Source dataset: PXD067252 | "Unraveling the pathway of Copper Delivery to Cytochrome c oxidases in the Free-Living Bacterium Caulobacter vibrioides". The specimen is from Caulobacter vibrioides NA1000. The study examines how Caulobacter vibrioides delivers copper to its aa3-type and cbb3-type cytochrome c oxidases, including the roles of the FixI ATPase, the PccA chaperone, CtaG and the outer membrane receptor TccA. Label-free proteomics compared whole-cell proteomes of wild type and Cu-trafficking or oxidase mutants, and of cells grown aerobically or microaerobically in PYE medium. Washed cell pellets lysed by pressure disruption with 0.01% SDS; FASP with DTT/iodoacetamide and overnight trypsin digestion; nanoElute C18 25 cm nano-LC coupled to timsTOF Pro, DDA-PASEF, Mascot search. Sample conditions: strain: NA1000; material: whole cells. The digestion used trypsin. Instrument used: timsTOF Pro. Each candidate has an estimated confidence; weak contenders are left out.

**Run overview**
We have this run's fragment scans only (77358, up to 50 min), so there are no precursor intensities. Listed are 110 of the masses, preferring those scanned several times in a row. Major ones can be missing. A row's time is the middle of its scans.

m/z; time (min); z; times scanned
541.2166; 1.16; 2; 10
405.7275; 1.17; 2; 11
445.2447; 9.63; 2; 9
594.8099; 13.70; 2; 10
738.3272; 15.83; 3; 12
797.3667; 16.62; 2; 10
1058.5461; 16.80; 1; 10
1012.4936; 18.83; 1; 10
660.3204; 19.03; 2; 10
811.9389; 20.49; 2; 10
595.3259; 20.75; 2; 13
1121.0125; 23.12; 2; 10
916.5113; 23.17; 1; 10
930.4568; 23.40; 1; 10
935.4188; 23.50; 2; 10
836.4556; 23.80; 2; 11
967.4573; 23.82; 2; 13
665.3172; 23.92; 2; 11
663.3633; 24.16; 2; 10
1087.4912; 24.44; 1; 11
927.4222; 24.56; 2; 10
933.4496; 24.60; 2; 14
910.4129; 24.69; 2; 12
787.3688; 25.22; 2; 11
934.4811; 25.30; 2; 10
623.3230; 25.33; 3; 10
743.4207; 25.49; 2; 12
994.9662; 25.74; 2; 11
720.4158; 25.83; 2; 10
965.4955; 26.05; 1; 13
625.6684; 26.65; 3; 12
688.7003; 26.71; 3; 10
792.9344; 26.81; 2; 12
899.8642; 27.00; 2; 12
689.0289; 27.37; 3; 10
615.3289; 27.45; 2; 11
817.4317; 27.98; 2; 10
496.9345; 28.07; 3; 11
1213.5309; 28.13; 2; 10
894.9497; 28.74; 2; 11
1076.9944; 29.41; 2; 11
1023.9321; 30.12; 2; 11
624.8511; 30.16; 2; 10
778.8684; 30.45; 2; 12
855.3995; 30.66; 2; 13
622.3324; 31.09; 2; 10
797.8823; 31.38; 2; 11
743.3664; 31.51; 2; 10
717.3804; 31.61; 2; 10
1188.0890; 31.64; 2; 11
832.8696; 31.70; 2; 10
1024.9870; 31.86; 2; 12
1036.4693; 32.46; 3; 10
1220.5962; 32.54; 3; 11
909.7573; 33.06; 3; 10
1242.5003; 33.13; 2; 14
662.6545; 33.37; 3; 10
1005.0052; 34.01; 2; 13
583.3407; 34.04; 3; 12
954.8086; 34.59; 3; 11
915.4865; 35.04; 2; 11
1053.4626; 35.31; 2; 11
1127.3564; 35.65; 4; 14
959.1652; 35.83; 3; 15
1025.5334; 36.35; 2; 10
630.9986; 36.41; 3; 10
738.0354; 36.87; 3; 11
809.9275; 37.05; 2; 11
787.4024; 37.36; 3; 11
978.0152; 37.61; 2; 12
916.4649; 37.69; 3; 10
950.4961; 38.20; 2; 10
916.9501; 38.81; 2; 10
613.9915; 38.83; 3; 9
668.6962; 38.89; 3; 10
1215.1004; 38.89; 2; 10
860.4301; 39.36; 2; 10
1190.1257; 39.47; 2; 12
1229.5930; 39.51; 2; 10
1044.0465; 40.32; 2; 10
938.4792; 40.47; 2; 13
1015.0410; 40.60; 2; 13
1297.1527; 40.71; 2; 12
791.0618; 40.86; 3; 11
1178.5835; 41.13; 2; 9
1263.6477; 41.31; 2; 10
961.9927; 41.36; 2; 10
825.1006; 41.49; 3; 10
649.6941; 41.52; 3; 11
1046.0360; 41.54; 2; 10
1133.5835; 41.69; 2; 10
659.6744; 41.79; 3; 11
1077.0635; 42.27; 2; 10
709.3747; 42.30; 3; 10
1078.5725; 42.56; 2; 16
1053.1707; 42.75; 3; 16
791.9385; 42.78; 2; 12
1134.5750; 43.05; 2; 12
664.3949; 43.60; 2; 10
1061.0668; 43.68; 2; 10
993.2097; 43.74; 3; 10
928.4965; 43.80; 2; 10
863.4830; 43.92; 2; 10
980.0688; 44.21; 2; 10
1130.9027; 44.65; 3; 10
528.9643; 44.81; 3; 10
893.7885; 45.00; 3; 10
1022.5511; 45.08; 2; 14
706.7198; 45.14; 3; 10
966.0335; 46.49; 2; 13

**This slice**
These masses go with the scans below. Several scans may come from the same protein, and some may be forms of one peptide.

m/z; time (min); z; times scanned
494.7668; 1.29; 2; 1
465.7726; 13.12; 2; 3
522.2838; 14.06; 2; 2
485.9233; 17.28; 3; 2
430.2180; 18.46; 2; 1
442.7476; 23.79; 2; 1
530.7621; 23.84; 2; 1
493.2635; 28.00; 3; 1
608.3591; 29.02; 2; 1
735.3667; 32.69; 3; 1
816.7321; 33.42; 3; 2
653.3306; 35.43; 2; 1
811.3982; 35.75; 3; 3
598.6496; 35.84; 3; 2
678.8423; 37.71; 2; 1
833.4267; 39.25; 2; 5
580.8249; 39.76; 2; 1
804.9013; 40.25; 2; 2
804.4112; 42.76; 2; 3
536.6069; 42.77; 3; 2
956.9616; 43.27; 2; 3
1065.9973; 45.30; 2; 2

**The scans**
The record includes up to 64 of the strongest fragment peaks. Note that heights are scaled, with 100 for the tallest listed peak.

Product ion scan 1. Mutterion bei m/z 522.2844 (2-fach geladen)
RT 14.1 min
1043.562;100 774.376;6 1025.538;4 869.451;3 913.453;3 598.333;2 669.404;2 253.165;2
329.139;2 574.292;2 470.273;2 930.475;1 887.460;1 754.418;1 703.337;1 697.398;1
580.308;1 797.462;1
Annotated peaks: 253.165 b_2-NH3; 470.273 b_4; 574.292 y_5; 598.333 b_5; 669.404 a_6; 697.398 b_6; 703.337 y_6; 754.418 b_7; 774.376 y_7; 869.451 b_8; 913.453 y_8-NH3; 930.475 y_8; 1043.562 precursor
Top hit: LRAEQVGDR
Certainty: confident
Could also be: -
From: Isovaleryl-CoA dehydrogenase, mitochondrial (CCNA_02254, A0A0H3C9D3)

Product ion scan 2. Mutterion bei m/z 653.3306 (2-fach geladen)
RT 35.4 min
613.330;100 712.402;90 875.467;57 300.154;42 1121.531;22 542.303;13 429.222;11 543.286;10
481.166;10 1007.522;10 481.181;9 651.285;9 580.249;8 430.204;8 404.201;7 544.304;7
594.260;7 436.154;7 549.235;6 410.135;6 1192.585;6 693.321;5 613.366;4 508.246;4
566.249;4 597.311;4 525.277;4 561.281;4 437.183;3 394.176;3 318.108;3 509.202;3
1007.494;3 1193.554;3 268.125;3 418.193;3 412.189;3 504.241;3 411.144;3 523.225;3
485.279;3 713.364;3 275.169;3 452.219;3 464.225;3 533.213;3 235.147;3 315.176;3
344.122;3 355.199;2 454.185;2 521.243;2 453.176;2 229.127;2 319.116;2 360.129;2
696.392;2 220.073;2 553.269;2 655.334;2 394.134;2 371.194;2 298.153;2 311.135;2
Annotated peaks: 229.127 y_2-NH3; 298.153 y_3-NH3; 300.154 b_3; 315.176 y_3; 318.108 internal ADM; 394.176 internal MYV; 410.135 internal DMY; 412.189 y_4-NH3; 429.222 y_4; 509.202 internal DMYV; 525.277 y_5-NH3; 542.303 y_5; 561.281 y_10^2+; 594.260 b_5; 613.330 y_6; 693.321 b_6; 712.402 y_7; 875.467 y_8; 1121.531 y_10; 1192.585 y_11
Top hit: IADMYVALNS[-18.0106]AR
Certainty: fairly confident
Could also be: -
From: Isovaleryl-CoA dehydrogenase, mitochondrial (CCNA_02254, A0A0H3C9D3)

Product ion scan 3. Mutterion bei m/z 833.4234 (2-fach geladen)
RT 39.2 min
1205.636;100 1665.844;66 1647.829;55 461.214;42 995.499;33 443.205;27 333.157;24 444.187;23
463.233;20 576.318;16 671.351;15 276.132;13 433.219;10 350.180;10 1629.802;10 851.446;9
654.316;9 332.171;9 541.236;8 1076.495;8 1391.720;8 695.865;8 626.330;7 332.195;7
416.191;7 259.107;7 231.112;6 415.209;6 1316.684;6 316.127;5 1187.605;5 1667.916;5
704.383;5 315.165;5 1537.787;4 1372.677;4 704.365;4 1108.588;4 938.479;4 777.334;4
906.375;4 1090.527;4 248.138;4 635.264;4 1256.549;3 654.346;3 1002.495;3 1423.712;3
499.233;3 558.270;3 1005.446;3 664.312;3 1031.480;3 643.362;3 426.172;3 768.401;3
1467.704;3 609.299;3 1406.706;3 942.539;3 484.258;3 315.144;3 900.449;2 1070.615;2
Annotated peaks: 248.138 a_2; 259.107 b_2-NH3; 276.132 b_2; 315.144 b_3-H2O; 315.165 y_3-NH3; 316.127 b_3-NH3; 332.195 y_3; 333.157 b_3; 433.219 a_4; 443.205 b_4-H2O; 444.187 b_4-NH3; 461.214 b_4; 463.233 y_4; 541.236 b_5-NH3; 558.270 b_5; 576.318 y_5; 654.316 b_6-NH3; 671.351 b_6; 695.865 y_13^2+; 704.383 y_6; 851.446 y_7; 938.479 y_8; 995.499 y_9; 1090.527 b_10; 1108.588 y_10; 1205.636 y_11; 1316.684 y_12-NH3; 1537.787 y_14; 1665.844 precursor
Top hit: QFGQPIGSFQLMQGK
Certainty: confident
Could also be: -
From: Isovaleryl-CoA dehydrogenase, mitochondrial (CCNA_02254, A0A0H3C9D3)

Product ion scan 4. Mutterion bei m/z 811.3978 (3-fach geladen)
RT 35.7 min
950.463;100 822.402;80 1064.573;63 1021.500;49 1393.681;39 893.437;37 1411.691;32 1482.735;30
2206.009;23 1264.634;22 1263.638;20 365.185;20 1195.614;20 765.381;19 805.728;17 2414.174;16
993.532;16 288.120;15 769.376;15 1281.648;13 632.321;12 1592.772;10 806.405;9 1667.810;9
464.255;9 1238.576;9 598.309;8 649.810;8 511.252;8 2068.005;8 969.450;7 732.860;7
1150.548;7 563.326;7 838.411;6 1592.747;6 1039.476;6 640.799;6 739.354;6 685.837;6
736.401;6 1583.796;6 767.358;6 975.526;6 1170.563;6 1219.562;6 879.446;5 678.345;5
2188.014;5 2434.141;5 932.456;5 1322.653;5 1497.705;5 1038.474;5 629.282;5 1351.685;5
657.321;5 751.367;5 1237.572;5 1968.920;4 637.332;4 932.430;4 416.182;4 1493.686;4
Annotated peaks: 288.120 internal SEA; 365.185 y_3; 464.255 y_4; 511.252 y_11^2+; 563.326 y_5; 598.309 b_12^2+; 637.332 b_6; 678.345 y_6; 732.860 b_15-H2O^2+; 736.401 b_7; 765.381 y_7; 805.728 precursor-NH3^3+; 822.402 y_8; 893.437 y_9; 932.456 y_10-H2O; 950.463 y_10; 975.526 b_10-H2O; 993.532 b_10; 1021.500 y_11; 1064.573 b_11; 1150.548 y_12; 1195.614 b_12; 1219.562 y_13-H2O; 1237.572 y_13; 1264.634 b_13-H2O; 1393.681 b_14-H2O; 1411.691 b_14; 1482.735 b_15; 1592.772 b_17-H2O; 1667.810 b_18; 1968.920 b_21; 2068.005 b_22; 2188.014 y_23-H2O; 2206.009 y_23
Top hit: LISGEHVGSLAMSEAGAGSDVVSMK
Certainty: confident
Could also be: -
From: Isovaleryl-CoA dehydrogenase, mitochondrial (CCNA_02254, A0A0H3C9D3)

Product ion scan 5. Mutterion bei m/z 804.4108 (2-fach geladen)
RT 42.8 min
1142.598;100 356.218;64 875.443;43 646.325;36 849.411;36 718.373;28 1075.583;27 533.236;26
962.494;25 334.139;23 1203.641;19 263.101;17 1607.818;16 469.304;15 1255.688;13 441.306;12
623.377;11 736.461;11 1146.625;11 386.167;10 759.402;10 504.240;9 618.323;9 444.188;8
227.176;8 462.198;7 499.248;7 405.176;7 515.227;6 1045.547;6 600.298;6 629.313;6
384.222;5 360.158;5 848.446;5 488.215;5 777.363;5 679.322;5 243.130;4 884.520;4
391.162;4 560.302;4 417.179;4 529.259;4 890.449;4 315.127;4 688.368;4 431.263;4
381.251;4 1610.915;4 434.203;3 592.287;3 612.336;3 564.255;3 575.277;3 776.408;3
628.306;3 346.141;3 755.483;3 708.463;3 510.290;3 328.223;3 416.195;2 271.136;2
Annotated peaks: 227.176 internal IL; 263.101 b_2; 315.127 internal ENA; 334.139 b_3; 405.176 b_4; 431.263 y_4; 434.203 a_5; 444.188 b_5-H2O; 462.198 b_5; 515.227 b_6-H2O; 533.236 b_6; 560.302 y_5; 618.323 a_7; 628.306 b_7-H2O; 646.325 b_7; 718.373 y_7; 759.402 b_8; 849.411 y_8; 890.449 b_9; 962.494 y_9; 1075.583 y_10; 1146.625 y_11; 1203.641 y_12; 1607.818 precursor
Top hit: FDAAGAILMASENAVK
Certainty: confident
Could also be: -
From: Isovaleryl-CoA dehydrogenase, mitochondrial (CCNA_02254, A0A0H3C9D3)

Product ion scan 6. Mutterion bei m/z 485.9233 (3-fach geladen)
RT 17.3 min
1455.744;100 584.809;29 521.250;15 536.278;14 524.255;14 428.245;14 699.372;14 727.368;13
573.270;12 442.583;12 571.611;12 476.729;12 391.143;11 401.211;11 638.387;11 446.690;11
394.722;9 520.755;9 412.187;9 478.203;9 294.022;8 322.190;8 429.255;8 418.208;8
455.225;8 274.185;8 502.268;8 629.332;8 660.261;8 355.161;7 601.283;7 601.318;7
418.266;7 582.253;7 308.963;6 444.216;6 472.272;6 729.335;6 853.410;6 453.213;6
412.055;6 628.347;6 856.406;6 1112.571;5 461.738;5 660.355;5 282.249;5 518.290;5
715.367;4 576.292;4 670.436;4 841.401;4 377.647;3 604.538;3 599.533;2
Annotated peaks: 428.245 y_7^2+; 520.755 b_9^2+; 536.278 y_9^2+; 576.292 y_10-NH3^2+; 584.809 y_10^2+; 601.283 b_5; 628.347 y_5; 699.372 y_6
Top hit: MRPSERAPDQLR
Certainty: confident
Could also be: -
From: Ribonuclease PH (rph, B8GXP2)

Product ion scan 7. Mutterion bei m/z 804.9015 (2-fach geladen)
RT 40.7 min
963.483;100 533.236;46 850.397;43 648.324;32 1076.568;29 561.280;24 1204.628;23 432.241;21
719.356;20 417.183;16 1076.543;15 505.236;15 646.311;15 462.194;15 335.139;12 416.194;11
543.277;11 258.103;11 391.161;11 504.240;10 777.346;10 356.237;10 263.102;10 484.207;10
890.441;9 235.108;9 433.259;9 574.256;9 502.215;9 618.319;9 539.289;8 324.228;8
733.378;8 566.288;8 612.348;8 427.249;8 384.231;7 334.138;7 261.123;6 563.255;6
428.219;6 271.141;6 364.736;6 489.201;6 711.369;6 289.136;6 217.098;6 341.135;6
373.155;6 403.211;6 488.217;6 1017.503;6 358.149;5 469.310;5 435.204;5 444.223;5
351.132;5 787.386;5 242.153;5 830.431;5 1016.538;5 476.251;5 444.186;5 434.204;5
Compared with scan 5, the neutral mass is about 0.98 Da heavier. The peaks in common include scan 5's b_2, b_3, b_5, b_6, b_7 and b_9. Shifted by that mass: that scan's y_4 to 432.241, y_5 to 561.280, y_7 to 719.356, y_8 to 850.397, y_9 to 963.483.
Annotated peaks: 235.108 a_2; 263.102 b_2; 271.141 internal AAGA; 334.138 b_3; 417.183 y_8-NH3^2+; 432.241 y_4; 434.204 a_5; 444.186 b_5-H2O; 462.194 b_5; 505.236 a_6; 533.236 b_6; 543.277 y_5-H2O; 561.280 y_5; 618.319 a_7; 646.311 b_7; 648.324 y_6; 719.356 y_7; 850.397 y_8; 890.441 b_9; 963.483 y_9; 1076.568 y_10; 1204.628 y_12
Top hit: FDAAGAILMASEN[+0.9840]AVK
Certainty: fairly confident
Could also be: -
From: Isovaleryl-CoA dehydrogenase, mitochondrial (CCNA_02254, A0A0H3C9D3)

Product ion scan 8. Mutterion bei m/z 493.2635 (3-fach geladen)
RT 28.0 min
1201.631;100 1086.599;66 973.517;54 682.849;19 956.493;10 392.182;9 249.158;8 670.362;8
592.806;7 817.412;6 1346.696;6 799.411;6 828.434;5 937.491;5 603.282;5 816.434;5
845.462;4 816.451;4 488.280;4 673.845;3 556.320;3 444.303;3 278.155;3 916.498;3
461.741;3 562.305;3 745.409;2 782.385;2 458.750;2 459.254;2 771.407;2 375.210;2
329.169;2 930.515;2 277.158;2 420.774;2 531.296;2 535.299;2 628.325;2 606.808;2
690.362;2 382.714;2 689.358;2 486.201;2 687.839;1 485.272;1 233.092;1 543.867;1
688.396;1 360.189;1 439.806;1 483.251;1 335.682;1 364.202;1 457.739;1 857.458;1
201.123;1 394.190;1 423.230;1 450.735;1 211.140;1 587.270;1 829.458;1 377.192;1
Annotated peaks: 249.158 a_2; 277.158 b_2; 335.682 y_5-NH3^2+; 392.182 b_3; 423.230 y_7^2+; 444.303 y_3; 458.750 y_8^2+; 459.254 y_8^2+ isotope; 535.299 y_10-NH3^2+; 556.320 y_4-NH3; 592.806 y_11-NH3^2+; 670.362 y_5-NH3; 673.845 y_12-H2O^2+; 682.849 y_12^2+; 771.407 y_6-NH3; 828.434 y_7-NH3; 845.462 y_7; 916.498 y_8; 956.493 y_9-NH3; 973.517 y_9; 1086.599 y_10; 1201.631 y_11; 1346.696 y_12-H2O
Top hit: LYDIGAGTNEIRR
Certainty: confident
Could also be: -
From: Isovaleryl-CoA dehydrogenase, mitochondrial (CCNA_02254, A0A0H3C9D3)

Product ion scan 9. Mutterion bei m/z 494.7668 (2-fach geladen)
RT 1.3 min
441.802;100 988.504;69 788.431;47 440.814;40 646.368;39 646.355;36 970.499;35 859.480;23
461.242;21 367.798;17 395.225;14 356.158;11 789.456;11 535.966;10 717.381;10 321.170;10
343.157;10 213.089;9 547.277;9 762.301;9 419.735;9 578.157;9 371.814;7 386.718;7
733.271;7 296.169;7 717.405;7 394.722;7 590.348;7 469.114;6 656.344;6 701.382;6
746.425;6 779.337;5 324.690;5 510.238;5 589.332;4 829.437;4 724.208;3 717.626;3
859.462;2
Annotated peaks: 343.157 b_4; 394.722 y_8^2+; 461.242 y_4; 589.332 y_5; 646.368 y_6; 656.344 b_7; 717.405 y_7; 788.431 y_8; 859.480 y_9
Top hit: EAAAGKQTGR
Certainty: fairly confident
Could also be: -
From: Ribonuclease PH (rph, B8GXP2)

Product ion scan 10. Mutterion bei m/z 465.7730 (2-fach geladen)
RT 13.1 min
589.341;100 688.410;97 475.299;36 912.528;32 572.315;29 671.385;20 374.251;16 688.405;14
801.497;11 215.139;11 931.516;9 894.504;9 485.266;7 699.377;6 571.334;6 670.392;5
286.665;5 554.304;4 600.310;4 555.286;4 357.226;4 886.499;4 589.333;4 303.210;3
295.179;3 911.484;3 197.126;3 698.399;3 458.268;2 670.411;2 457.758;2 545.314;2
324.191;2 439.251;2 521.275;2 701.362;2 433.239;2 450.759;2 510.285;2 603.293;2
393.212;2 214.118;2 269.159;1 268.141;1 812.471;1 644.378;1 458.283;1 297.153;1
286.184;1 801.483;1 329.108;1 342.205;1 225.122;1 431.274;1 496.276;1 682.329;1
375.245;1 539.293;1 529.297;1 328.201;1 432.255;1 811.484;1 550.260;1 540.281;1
Annotated peaks: 214.118 internal VN; 215.139 a_2; 225.122 b_2-H2O; 286.184 y_2-NH3; 286.665 y_5-NH3^2+; 295.179 y_5^2+; 303.210 y_2; 324.191 b_3-H2O; 342.205 b_3; 357.226 y_3-NH3; 374.251 y_3; 458.268 y_4-NH3; 475.299 y_4; 571.334 y_5-H2O; 572.315 y_5-NH3; 589.341 y_5; 670.392 y_6-H2O; 671.385 y_6-NH3; 688.410 y_6; 801.497 y_7
Top hit: EIVNTAKR
Certainty: confident
Could also be: -
From: Small ribosomal subunit protein uS10 (rpsJ, B8H4D3)

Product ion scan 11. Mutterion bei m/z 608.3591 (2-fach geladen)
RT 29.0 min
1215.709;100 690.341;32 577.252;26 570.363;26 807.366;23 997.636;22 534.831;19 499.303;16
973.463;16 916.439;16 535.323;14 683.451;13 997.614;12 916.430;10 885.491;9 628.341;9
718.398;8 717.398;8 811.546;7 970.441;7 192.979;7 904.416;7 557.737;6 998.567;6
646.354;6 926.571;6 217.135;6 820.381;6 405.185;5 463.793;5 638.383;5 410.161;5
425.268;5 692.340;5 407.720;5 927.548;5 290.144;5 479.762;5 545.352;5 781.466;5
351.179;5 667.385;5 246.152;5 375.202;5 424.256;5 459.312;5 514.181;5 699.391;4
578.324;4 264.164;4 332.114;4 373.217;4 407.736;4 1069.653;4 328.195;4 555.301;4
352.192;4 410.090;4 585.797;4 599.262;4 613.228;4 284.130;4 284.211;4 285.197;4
Annotated peaks: 405.185 b_4; 407.720 b_8^2+; 463.793 y_9^2+; 499.303 y_10^2+; 534.831 y_11^2+; 570.363 y_6; 628.341 b_6-H2O; 646.354 b_6; 683.451 y_7; 699.391 b_7-H2O; 717.398 b_7; 811.546 y_8; 926.571 y_9; 927.548 b_9; 997.614 y_10; 998.567 b_10
Top hit: FAADKIAPIAAK
Certainty: confident
Could also be: -
From: Isovaleryl-CoA dehydrogenase, mitochondrial (CCNA_02254, A0A0H3C9D3)

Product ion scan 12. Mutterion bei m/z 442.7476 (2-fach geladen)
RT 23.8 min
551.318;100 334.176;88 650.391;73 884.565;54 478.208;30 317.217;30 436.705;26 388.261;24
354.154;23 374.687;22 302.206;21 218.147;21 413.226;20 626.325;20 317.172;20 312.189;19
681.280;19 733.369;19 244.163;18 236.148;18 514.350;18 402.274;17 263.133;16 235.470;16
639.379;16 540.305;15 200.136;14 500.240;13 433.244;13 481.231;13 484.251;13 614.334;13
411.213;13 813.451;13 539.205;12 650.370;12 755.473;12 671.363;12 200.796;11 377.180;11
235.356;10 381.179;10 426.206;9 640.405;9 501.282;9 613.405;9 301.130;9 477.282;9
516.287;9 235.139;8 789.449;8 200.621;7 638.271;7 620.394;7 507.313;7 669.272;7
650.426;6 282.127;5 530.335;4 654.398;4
Annotated peaks: 218.147 y_2; 317.217 y_3; 334.176 b_3; 388.261 y_4; 433.244 internal VYAV; 551.318 y_5; 650.391 y_6; 813.451 y_7
Top hit: AYVYAVAK
Certainty: confident
Could also be: -
From: Isovaleryl-CoA dehydrogenase, mitochondrial (CCNA_02254, A0A0H3C9D3)

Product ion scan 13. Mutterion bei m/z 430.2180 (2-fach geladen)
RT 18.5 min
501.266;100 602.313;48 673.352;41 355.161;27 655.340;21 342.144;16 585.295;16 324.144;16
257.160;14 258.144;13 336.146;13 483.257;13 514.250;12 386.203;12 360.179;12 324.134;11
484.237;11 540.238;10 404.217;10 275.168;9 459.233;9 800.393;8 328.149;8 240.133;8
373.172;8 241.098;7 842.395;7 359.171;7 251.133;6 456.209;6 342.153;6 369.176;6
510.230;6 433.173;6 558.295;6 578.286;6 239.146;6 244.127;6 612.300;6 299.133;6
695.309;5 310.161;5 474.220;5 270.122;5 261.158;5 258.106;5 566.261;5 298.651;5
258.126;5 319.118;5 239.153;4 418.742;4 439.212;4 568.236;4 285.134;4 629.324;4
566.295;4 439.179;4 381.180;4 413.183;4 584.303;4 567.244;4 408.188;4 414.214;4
Annotated peaks: 251.133 y_4^2+; 257.160 y_2-H2O; 258.106 internal EQ; 258.126 b_2; 258.144 y_2-NH3; 275.168 y_2; 328.149 internal TPE; 355.161 internal PEQ; 359.171 b_3; 386.203 y_3-H2O; 404.217 y_3; 456.209 internal TPEQ; 483.257 y_4-H2O; 484.237 y_4-NH3; 501.266 y_4; 584.303 y_5-H2O; 585.295 y_5-NH3; 602.313 y_5; 655.340 y_6-H2O; 673.352 y_6; 695.309 b_6-H2O
Top hit: WATPEQK
Certainty: confident
Could also be: -
From: Isovaleryl-CoA dehydrogenase, mitochondrial (CCNA_02254, A0A0H3C9D3)

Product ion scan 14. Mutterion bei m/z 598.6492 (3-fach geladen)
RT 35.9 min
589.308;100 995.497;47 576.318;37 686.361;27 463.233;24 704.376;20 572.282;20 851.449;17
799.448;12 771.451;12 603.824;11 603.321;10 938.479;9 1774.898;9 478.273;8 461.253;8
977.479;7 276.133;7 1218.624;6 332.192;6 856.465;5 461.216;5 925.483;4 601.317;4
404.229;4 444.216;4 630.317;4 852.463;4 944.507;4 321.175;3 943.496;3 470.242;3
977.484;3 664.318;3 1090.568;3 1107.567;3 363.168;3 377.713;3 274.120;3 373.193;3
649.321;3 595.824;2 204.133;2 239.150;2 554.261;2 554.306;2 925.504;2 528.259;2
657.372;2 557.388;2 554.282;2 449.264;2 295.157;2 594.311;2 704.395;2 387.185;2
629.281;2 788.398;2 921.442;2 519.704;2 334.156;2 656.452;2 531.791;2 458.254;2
Against scan 3, the neutral mass is about 128.09 Da heavier. The peaks in common include that scan's y_3, y_4, y_5, y_6, y_7, y_8 and y_9. Moved by the same mass: that scan's b_2 to 404.229 (b_3 here), b_3 to 461.253 (b_4 here), b_4 to 589.308 (b_5 here), b_5 to 686.361 (b_6 here), b_6 to 799.448 (b_7 here).
Annotated peaks: 204.133 y_2; 239.150 b_2-H2O; 276.133 internal QF; 295.157 b_5^2+; 332.192 y_3; 363.168 internal SFQ; 373.193 internal QLM; 404.229 b_3; 461.216 internal QFGQ; 461.253 b_4; 463.233 y_4; 572.282 b_5-NH3; 576.318 y_5; 589.308 b_5; 594.311 y_11-H2O^2+; 603.321 y_11^2+; 603.824 y_11^2+ isotope; 686.361 b_6; 704.376 y_6; 771.451 a_7; 799.448 b_7; 851.449 y_7; 856.465 b_8; 921.442 y_8-NH3; 925.483 b_9-H2O; 938.479 y_8; 943.496 b_9; 944.507 b_9 isotope; 977.484 y_9-H2O; 995.497 y_9; 1090.568 b_10; 1218.624 b_11
Top hit: KQFGQPIGSFQLMQGK
Certainty: confident
Could also be: -
From: Isovaleryl-CoA dehydrogenase, mitochondrial (CCNA_02254, A0A0H3C9D3)

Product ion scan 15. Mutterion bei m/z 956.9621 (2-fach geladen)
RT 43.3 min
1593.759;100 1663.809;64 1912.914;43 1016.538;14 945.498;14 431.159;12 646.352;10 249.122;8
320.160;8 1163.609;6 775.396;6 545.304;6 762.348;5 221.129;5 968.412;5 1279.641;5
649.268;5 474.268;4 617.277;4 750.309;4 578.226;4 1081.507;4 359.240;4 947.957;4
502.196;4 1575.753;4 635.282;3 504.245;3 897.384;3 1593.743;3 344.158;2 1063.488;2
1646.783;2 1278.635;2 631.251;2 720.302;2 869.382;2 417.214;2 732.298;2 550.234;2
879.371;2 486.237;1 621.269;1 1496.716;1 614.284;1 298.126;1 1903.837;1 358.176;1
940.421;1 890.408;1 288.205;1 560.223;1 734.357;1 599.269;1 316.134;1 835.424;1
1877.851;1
Annotated peaks: 221.129 a_2; 249.122 b_2; 288.205 y_2; 316.134 internal PSM; 320.160 b_3; 359.240 y_3; 417.214 b_4; 431.159 internal PSMD; 474.268 y_4; 486.237 b_5-H2O; 504.245 b_5; 545.304 y_5; 578.226 internal PSMDF; 617.277 b_6-H2O; 635.282 b_6; 646.352 y_6; 649.268 internal PSMDFA; 732.298 b_7-H2O; 750.309 b_7; 775.396 y_7; 869.382 a_8; 879.371 b_8-H2O; 897.384 b_8; 940.421 a_9; 945.498 y_9; 947.957 precursor-H2O^2+; 968.412 b_9; 1016.538 y_10; 1063.488 b_10-H2O; 1081.507 b_10; 1163.609 y_11; 1278.635 y_12; 1496.716 y_14; 1575.753 y_15-H2O; 1593.759 y_15; 1646.783 y_16-H2O; 1912.914 precursor
Top hit: TFAPSMDFALGETADAIR
Certainty: confident
Could also be: -
From: Isovaleryl-CoA dehydrogenase, mitochondrial (CCNA_02254, A0A0H3C9D3)

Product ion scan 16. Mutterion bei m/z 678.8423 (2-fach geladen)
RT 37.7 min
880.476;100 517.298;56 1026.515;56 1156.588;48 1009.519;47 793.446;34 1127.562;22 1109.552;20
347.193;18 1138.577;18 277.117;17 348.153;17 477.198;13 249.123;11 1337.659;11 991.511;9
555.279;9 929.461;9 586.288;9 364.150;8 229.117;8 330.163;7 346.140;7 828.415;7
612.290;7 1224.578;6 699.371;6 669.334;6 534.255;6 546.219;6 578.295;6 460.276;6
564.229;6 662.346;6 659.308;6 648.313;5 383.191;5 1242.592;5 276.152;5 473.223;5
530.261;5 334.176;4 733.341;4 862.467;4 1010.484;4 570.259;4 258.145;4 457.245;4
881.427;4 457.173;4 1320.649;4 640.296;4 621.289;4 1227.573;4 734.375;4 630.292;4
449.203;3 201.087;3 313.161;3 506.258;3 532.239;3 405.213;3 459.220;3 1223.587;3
Annotated peaks: 201.087 b_2; 249.123 internal EF-CO; 258.145 y_2-H2O; 276.152 y_2; 277.117 internal EF; 330.163 y_3-NH3; 334.176 internal LYG; 346.140 internal FES-H2O; 347.193 y_3; 348.153 b_3; 364.150 internal FES; 405.213 internal YGLA; 449.203 a_4; 460.276 y_4; 477.198 b_4; 517.298 y_5; 546.219 b_5-H2O; 564.229 b_5; 659.308 b_6-H2O; 662.346 y_6-H2O; 793.446 y_7; 862.467 y_8-H2O; 880.476 y_8; 991.511 y_9-H2O; 1009.519 y_9; 1010.484 b_9; 1138.577 y_10-H2O; 1156.588 y_10
Top hit: AEFESLYGLAEK
Certainty: confident
Could also be: -
From: Ribonuclease PH (rph, B8GXP2)
Another precursor seems to contribute: IDTPTELEYFK, 2+, precursor 678.34. Ions: 229.117 b_2; 457.245 y_3; 586.288 y_4; 699.371 y_5; 828.415 y_6; 929.461 y_7; 1026.515 y_8; 1127.562 y_9; 1242.592 y_10

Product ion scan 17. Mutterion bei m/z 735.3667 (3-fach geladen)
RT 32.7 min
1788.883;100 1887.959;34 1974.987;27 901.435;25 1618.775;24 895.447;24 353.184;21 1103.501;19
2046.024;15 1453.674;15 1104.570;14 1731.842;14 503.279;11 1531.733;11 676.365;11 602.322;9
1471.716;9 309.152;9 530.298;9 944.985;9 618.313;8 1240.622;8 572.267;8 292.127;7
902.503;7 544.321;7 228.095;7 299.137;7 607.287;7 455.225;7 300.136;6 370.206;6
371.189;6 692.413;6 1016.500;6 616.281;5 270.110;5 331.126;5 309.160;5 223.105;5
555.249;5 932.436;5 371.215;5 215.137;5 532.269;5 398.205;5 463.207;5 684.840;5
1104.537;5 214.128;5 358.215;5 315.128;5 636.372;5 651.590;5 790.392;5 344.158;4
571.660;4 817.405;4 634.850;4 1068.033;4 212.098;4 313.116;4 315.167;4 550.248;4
Annotated peaks: 292.127 internal YGA; 299.137 b_4-H2O; 315.167 internal SNL; 398.205 b_5-H2O; 455.225 b_6-H2O; 530.298 y_4; 684.840 y_12^2+; 902.503 y_7; 1240.622 y_10; 1531.733 y_13; 1618.775 y_14; 1731.842 y_15; 1788.883 y_16; 1887.959 y_17; 1974.987 y_18; 2046.024 y_19
Top hit: ASASVGLSYGAHSNLC[+57.0215]VNQIR
Certainty: confident
Could also be: -
From: Isovaleryl-CoA dehydrogenase, mitochondrial (CCNA_02254, A0A0H3C9D3)

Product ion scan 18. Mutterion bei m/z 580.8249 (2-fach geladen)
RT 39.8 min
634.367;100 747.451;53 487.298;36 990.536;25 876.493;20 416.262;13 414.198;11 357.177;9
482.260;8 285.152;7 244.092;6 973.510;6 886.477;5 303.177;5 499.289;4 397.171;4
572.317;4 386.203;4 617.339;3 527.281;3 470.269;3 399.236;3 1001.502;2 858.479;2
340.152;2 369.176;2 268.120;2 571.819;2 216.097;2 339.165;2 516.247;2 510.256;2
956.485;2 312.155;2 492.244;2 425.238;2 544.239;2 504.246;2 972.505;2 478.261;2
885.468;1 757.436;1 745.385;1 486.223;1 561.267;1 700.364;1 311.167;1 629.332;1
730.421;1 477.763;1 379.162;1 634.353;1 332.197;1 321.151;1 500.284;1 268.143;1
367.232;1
Annotated peaks: 216.097 internal NE-CO; 244.092 internal NE; 285.152 b_3; 303.177 y_2; 332.197 internal LFA; 339.165 internal INE-H2O; 357.177 internal INE; 386.203 a_4; 397.171 b_4-NH3; 399.236 y_3-NH3; 414.198 b_4; 416.262 y_3; 470.269 y_4-NH3; 487.298 y_4; 499.289 a_5; 504.246 internal NELF; 510.256 b_5-NH3; 527.281 b_5; 571.819 precursor-H2O^2+; 617.339 y_5-NH3; 634.367 y_5; 730.421 y_6-NH3; 745.385 b_7; 747.451 y_6; 858.479 b_8; 876.493 y_7; 973.510 y_8-NH3; 990.536 y_8
Top hit: GINELFALQR
Certainty: confident
Could also be: -
From: Ribonuclease PH (rph, B8GXP2)

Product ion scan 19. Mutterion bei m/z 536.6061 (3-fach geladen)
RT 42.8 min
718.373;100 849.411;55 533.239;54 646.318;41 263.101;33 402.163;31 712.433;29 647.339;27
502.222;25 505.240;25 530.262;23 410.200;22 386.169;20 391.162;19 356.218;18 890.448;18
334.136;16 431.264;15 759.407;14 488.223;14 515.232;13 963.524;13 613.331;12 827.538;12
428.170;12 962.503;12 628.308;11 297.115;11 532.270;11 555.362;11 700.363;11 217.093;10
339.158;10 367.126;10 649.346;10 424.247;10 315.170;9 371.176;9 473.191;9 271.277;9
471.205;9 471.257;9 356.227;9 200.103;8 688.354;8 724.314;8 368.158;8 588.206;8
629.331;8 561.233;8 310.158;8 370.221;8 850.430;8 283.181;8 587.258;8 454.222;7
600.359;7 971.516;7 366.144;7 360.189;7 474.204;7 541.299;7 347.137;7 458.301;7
The same neutral mass as scan 5, in a different charge state and at about the same time. Shared peaks include that scan's b_6, b_7, b_8, b_9, y_4, y_7, y_8 and y_9.
Annotated peaks: 200.103 internal AAG; 263.101 b_2; 315.170 y_6-H2O^2+; 334.136 b_3; 402.163 internal ASEN; 431.264 y_4; 505.240 a_6; 515.232 b_6-H2O; 533.239 b_6; 628.308 b_7-H2O; 629.331 y_6-H2O; 646.318 b_7; 647.339 y_6; 700.363 y_7-H2O; 718.373 y_7; 759.407 b_8; 849.411 y_8; 890.448 b_9; 962.503 y_9
Top hit: FDAAGAILMASENAVK
Certainty: confident
Could also be: -
From: Isovaleryl-CoA dehydrogenase, mitochondrial (CCNA_02254, A0A0H3C9D3)

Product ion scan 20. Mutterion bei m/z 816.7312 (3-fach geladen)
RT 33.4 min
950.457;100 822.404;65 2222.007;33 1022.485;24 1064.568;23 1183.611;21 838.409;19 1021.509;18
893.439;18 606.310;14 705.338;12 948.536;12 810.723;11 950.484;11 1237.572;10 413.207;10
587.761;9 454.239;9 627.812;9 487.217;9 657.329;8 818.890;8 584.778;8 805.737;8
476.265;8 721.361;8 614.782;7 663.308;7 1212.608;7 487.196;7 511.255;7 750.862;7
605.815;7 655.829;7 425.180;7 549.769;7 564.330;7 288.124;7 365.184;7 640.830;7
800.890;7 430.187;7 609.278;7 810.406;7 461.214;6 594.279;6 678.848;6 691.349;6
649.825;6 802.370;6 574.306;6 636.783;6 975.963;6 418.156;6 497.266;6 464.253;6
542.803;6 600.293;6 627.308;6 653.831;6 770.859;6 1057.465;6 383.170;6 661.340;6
Against scan 4, this peptide measures about 16.00 Da heavier. Recurring here: that scan's y_3, y_4, y_8, y_9, y_10, y_11, y_11^2+ and y_13. Shifted by that mass, divided by the ion's charge: that scan's b_12^2+ to 606.310, y_23 to 2222.007.
Annotated peaks: 365.184 y_3; 464.253 y_4; 497.266 b_10^2+; 511.255 y_11^2+; 606.310 b_12^2+; 640.830 b_13-H2O^2+; 649.825 b_13^2+; 705.338 b_14-H2O^2+; 810.723 precursor-H2O^3+; 822.404 y_8; 893.439 y_9; 950.457 y_10; 1021.509 y_11; 1064.568 b_11; 1237.572 y_13; 2222.007 y_23
Top hit: LISGEHVGSLAM[+15.9949]SEAGAGSDVVSMK
Certainty: fairly confident
Could also be: -
From: Isovaleryl-CoA dehydrogenase, mitochondrial (CCNA_02254, A0A0H3C9D3)

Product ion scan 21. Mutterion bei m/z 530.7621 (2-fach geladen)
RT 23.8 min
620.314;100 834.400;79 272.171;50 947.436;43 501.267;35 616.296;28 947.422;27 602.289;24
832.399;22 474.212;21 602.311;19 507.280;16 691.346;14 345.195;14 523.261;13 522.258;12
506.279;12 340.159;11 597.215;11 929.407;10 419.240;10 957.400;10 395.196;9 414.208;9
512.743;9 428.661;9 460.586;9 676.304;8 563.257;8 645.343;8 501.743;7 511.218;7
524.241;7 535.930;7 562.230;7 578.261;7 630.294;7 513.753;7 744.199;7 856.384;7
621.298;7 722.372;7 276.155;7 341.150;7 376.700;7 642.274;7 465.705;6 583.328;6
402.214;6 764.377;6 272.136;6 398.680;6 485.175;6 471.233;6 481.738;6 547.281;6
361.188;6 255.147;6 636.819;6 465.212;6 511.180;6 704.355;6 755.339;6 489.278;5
Annotated peaks: 255.147 y_2-NH3; 272.171 y_2; 402.214 y_3-NH3; 419.240 y_3; 465.212 y_8-H2O^2+; 465.705 y_8-NH3^2+; 474.212 y_8^2+; 506.279 y_4; 602.311 y_5-H2O; 620.314 y_5; 642.274 b_6; 832.399 y_7; 929.407 y_8-H2O; 947.422 y_8
Top hit: IDET[-18.0106]NSFPR
Certainty: tentative
Could also be: IDE[-18.0106]TNSFPR (doubtful); ID[-18.0106]ETNSFPR (doubtful)
Localization is not certain.
From: Isovaleryl-CoA dehydrogenase, mitochondrial (CCNA_02254, A0A0H3C9D3)

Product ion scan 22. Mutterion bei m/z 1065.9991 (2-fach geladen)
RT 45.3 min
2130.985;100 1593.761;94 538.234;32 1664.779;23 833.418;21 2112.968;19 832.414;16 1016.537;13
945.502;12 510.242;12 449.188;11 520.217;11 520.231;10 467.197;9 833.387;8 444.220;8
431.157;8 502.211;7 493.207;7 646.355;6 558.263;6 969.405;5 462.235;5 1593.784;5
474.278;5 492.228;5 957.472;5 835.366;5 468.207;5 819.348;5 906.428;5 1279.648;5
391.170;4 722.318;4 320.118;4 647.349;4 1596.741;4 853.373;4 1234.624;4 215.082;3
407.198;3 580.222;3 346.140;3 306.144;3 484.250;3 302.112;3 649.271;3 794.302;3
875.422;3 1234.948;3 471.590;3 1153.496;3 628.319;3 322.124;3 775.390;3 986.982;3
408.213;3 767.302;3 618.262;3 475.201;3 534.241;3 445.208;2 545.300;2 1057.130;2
Relative to scan 15, this peptide measures about 218.07 Da heavier. Recurring here: scan 15's y_5, y_6, y_7, y_9, y_10 and y_15. Shifted by that mass: that scan's b_2 to 467.197 (b_4 here), b_3 to 538.234 (b_5 here), b_5 to 722.318 (b_7 here), b_6 to 853.373 (b_8 here).
Annotated peaks: 302.112 b_3-H2O; 431.157 internal PSMD; 449.188 b_4-H2O; 467.197 b_4; 510.242 a_5; 520.217 b_5-H2O; 538.234 b_5; 545.300 y_5; 646.355 y_6; 722.318 b_7; 775.390 y_7; 832.414 y_8; 853.373 b_8; 906.428 y_17^2+; 945.502 y_9; 1016.537 y_10; 1593.761 y_15; 1664.779 y_16; 2130.985 precursor
Top hit: SMTFAPSMDFALGETADAIR
Certainty: confident
Could also be: -
From: Isovaleryl-CoA dehydrogenase, mitochondrial (CCNA_02254, A0A0H3C9D3)

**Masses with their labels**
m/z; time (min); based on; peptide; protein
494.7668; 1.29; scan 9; EAAAGKQTGR; rph
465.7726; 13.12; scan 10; EIVNTAKR; rpsJ
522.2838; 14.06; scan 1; LRAEQVGDR; Isovaleryl-CoA dehydrogenase, mitochondrial (A0A0H3C9D3)
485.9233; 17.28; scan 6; MRPSERAPDQLR; rph
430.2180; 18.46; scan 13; WATPEQK; Isovaleryl-CoA dehydrogenase, mitochondrial (A0A0H3C9D3)
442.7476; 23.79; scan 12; AYVYAVAK; Isovaleryl-CoA dehydrogenase, mitochondrial (A0A0H3C9D3)
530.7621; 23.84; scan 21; IDET[-18.0106]NSFPR (site uncertain); Isovaleryl-CoA dehydrogenase, mitochondrial (A0A0H3C9D3)
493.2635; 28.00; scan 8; LYDIGAGTNEIRR; Isovaleryl-CoA dehydrogenase, mitochondrial (A0A0H3C9D3)
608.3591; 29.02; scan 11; FAADKIAPIAAK; Isovaleryl-CoA dehydrogenase, mitochondrial (A0A0H3C9D3)
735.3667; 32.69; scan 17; ASASVGLSYGAHSNLC[+57.0215]VNQIR; Isovaleryl-CoA dehydrogenase, mitochondrial (A0A0H3C9D3)
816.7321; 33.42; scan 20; LISGEHVGSLAM[+15.9949]SEAGAGSDVVSMK; Isovaleryl-CoA dehydrogenase, mitochondrial (A0A0H3C9D3)
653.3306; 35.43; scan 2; IADMYVALNS[-18.0106]AR; Isovaleryl-CoA dehydrogenase, mitochondrial (A0A0H3C9D3)
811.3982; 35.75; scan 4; LISGEHVGSLAMSEAGAGSDVVSMK; Isovaleryl-CoA dehydrogenase, mitochondrial (A0A0H3C9D3)
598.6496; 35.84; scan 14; KQFGQPIGSFQLMQGK; Isovaleryl-CoA dehydrogenase, mitochondrial (A0A0H3C9D3)
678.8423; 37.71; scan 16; AEFESLYGLAEK; rph
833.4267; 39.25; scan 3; QFGQPIGSFQLMQGK; Isovaleryl-CoA dehydrogenase, mitochondrial (A0A0H3C9D3)
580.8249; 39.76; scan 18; GINELFALQR; rph
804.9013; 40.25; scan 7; FDAAGAILMASEN[+0.9840]AVK; Isovaleryl-CoA dehydrogenase, mitochondrial (A0A0H3C9D3)
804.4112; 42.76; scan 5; FDAAGAILMASENAVK; Isovaleryl-CoA dehydrogenase, mitochondrial (A0A0H3C9D3)
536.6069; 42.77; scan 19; FDAAGAILMASENAVK; Isovaleryl-CoA dehydrogenase, mitochondrial (A0A0H3C9D3)
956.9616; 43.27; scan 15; TFAPSMDFALGETADAIR; Isovaleryl-CoA dehydrogenase, mitochondrial (A0A0H3C9D3)
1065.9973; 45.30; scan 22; SMTFAPSMDFALGETADAIR; Isovaleryl-CoA dehydrogenase, mitochondrial (A0A0H3C9D3)

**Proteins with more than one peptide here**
- Scans 1, 2, 3, 4, 5, 7, 8, 11, 12, 13, 14, 15, 17, 19, 20, 21 and 22: 14 peptides of Isovaleryl-CoA dehydrogenase, mitochondrial (CCNA_02254, A0A0H3C9D3). These scans cover residues 2-21, 27-47, 87-107, 109-115, 122-155, 275-310, 320-335 and 364-376 of its 386 residues.
- Scans 6, 9, 16 and 18: 4 peptides of Ribonuclease PH (rph, B8GXP2). These scans cover residues 1-12, 77-86 and 212-233 of its 238 residues.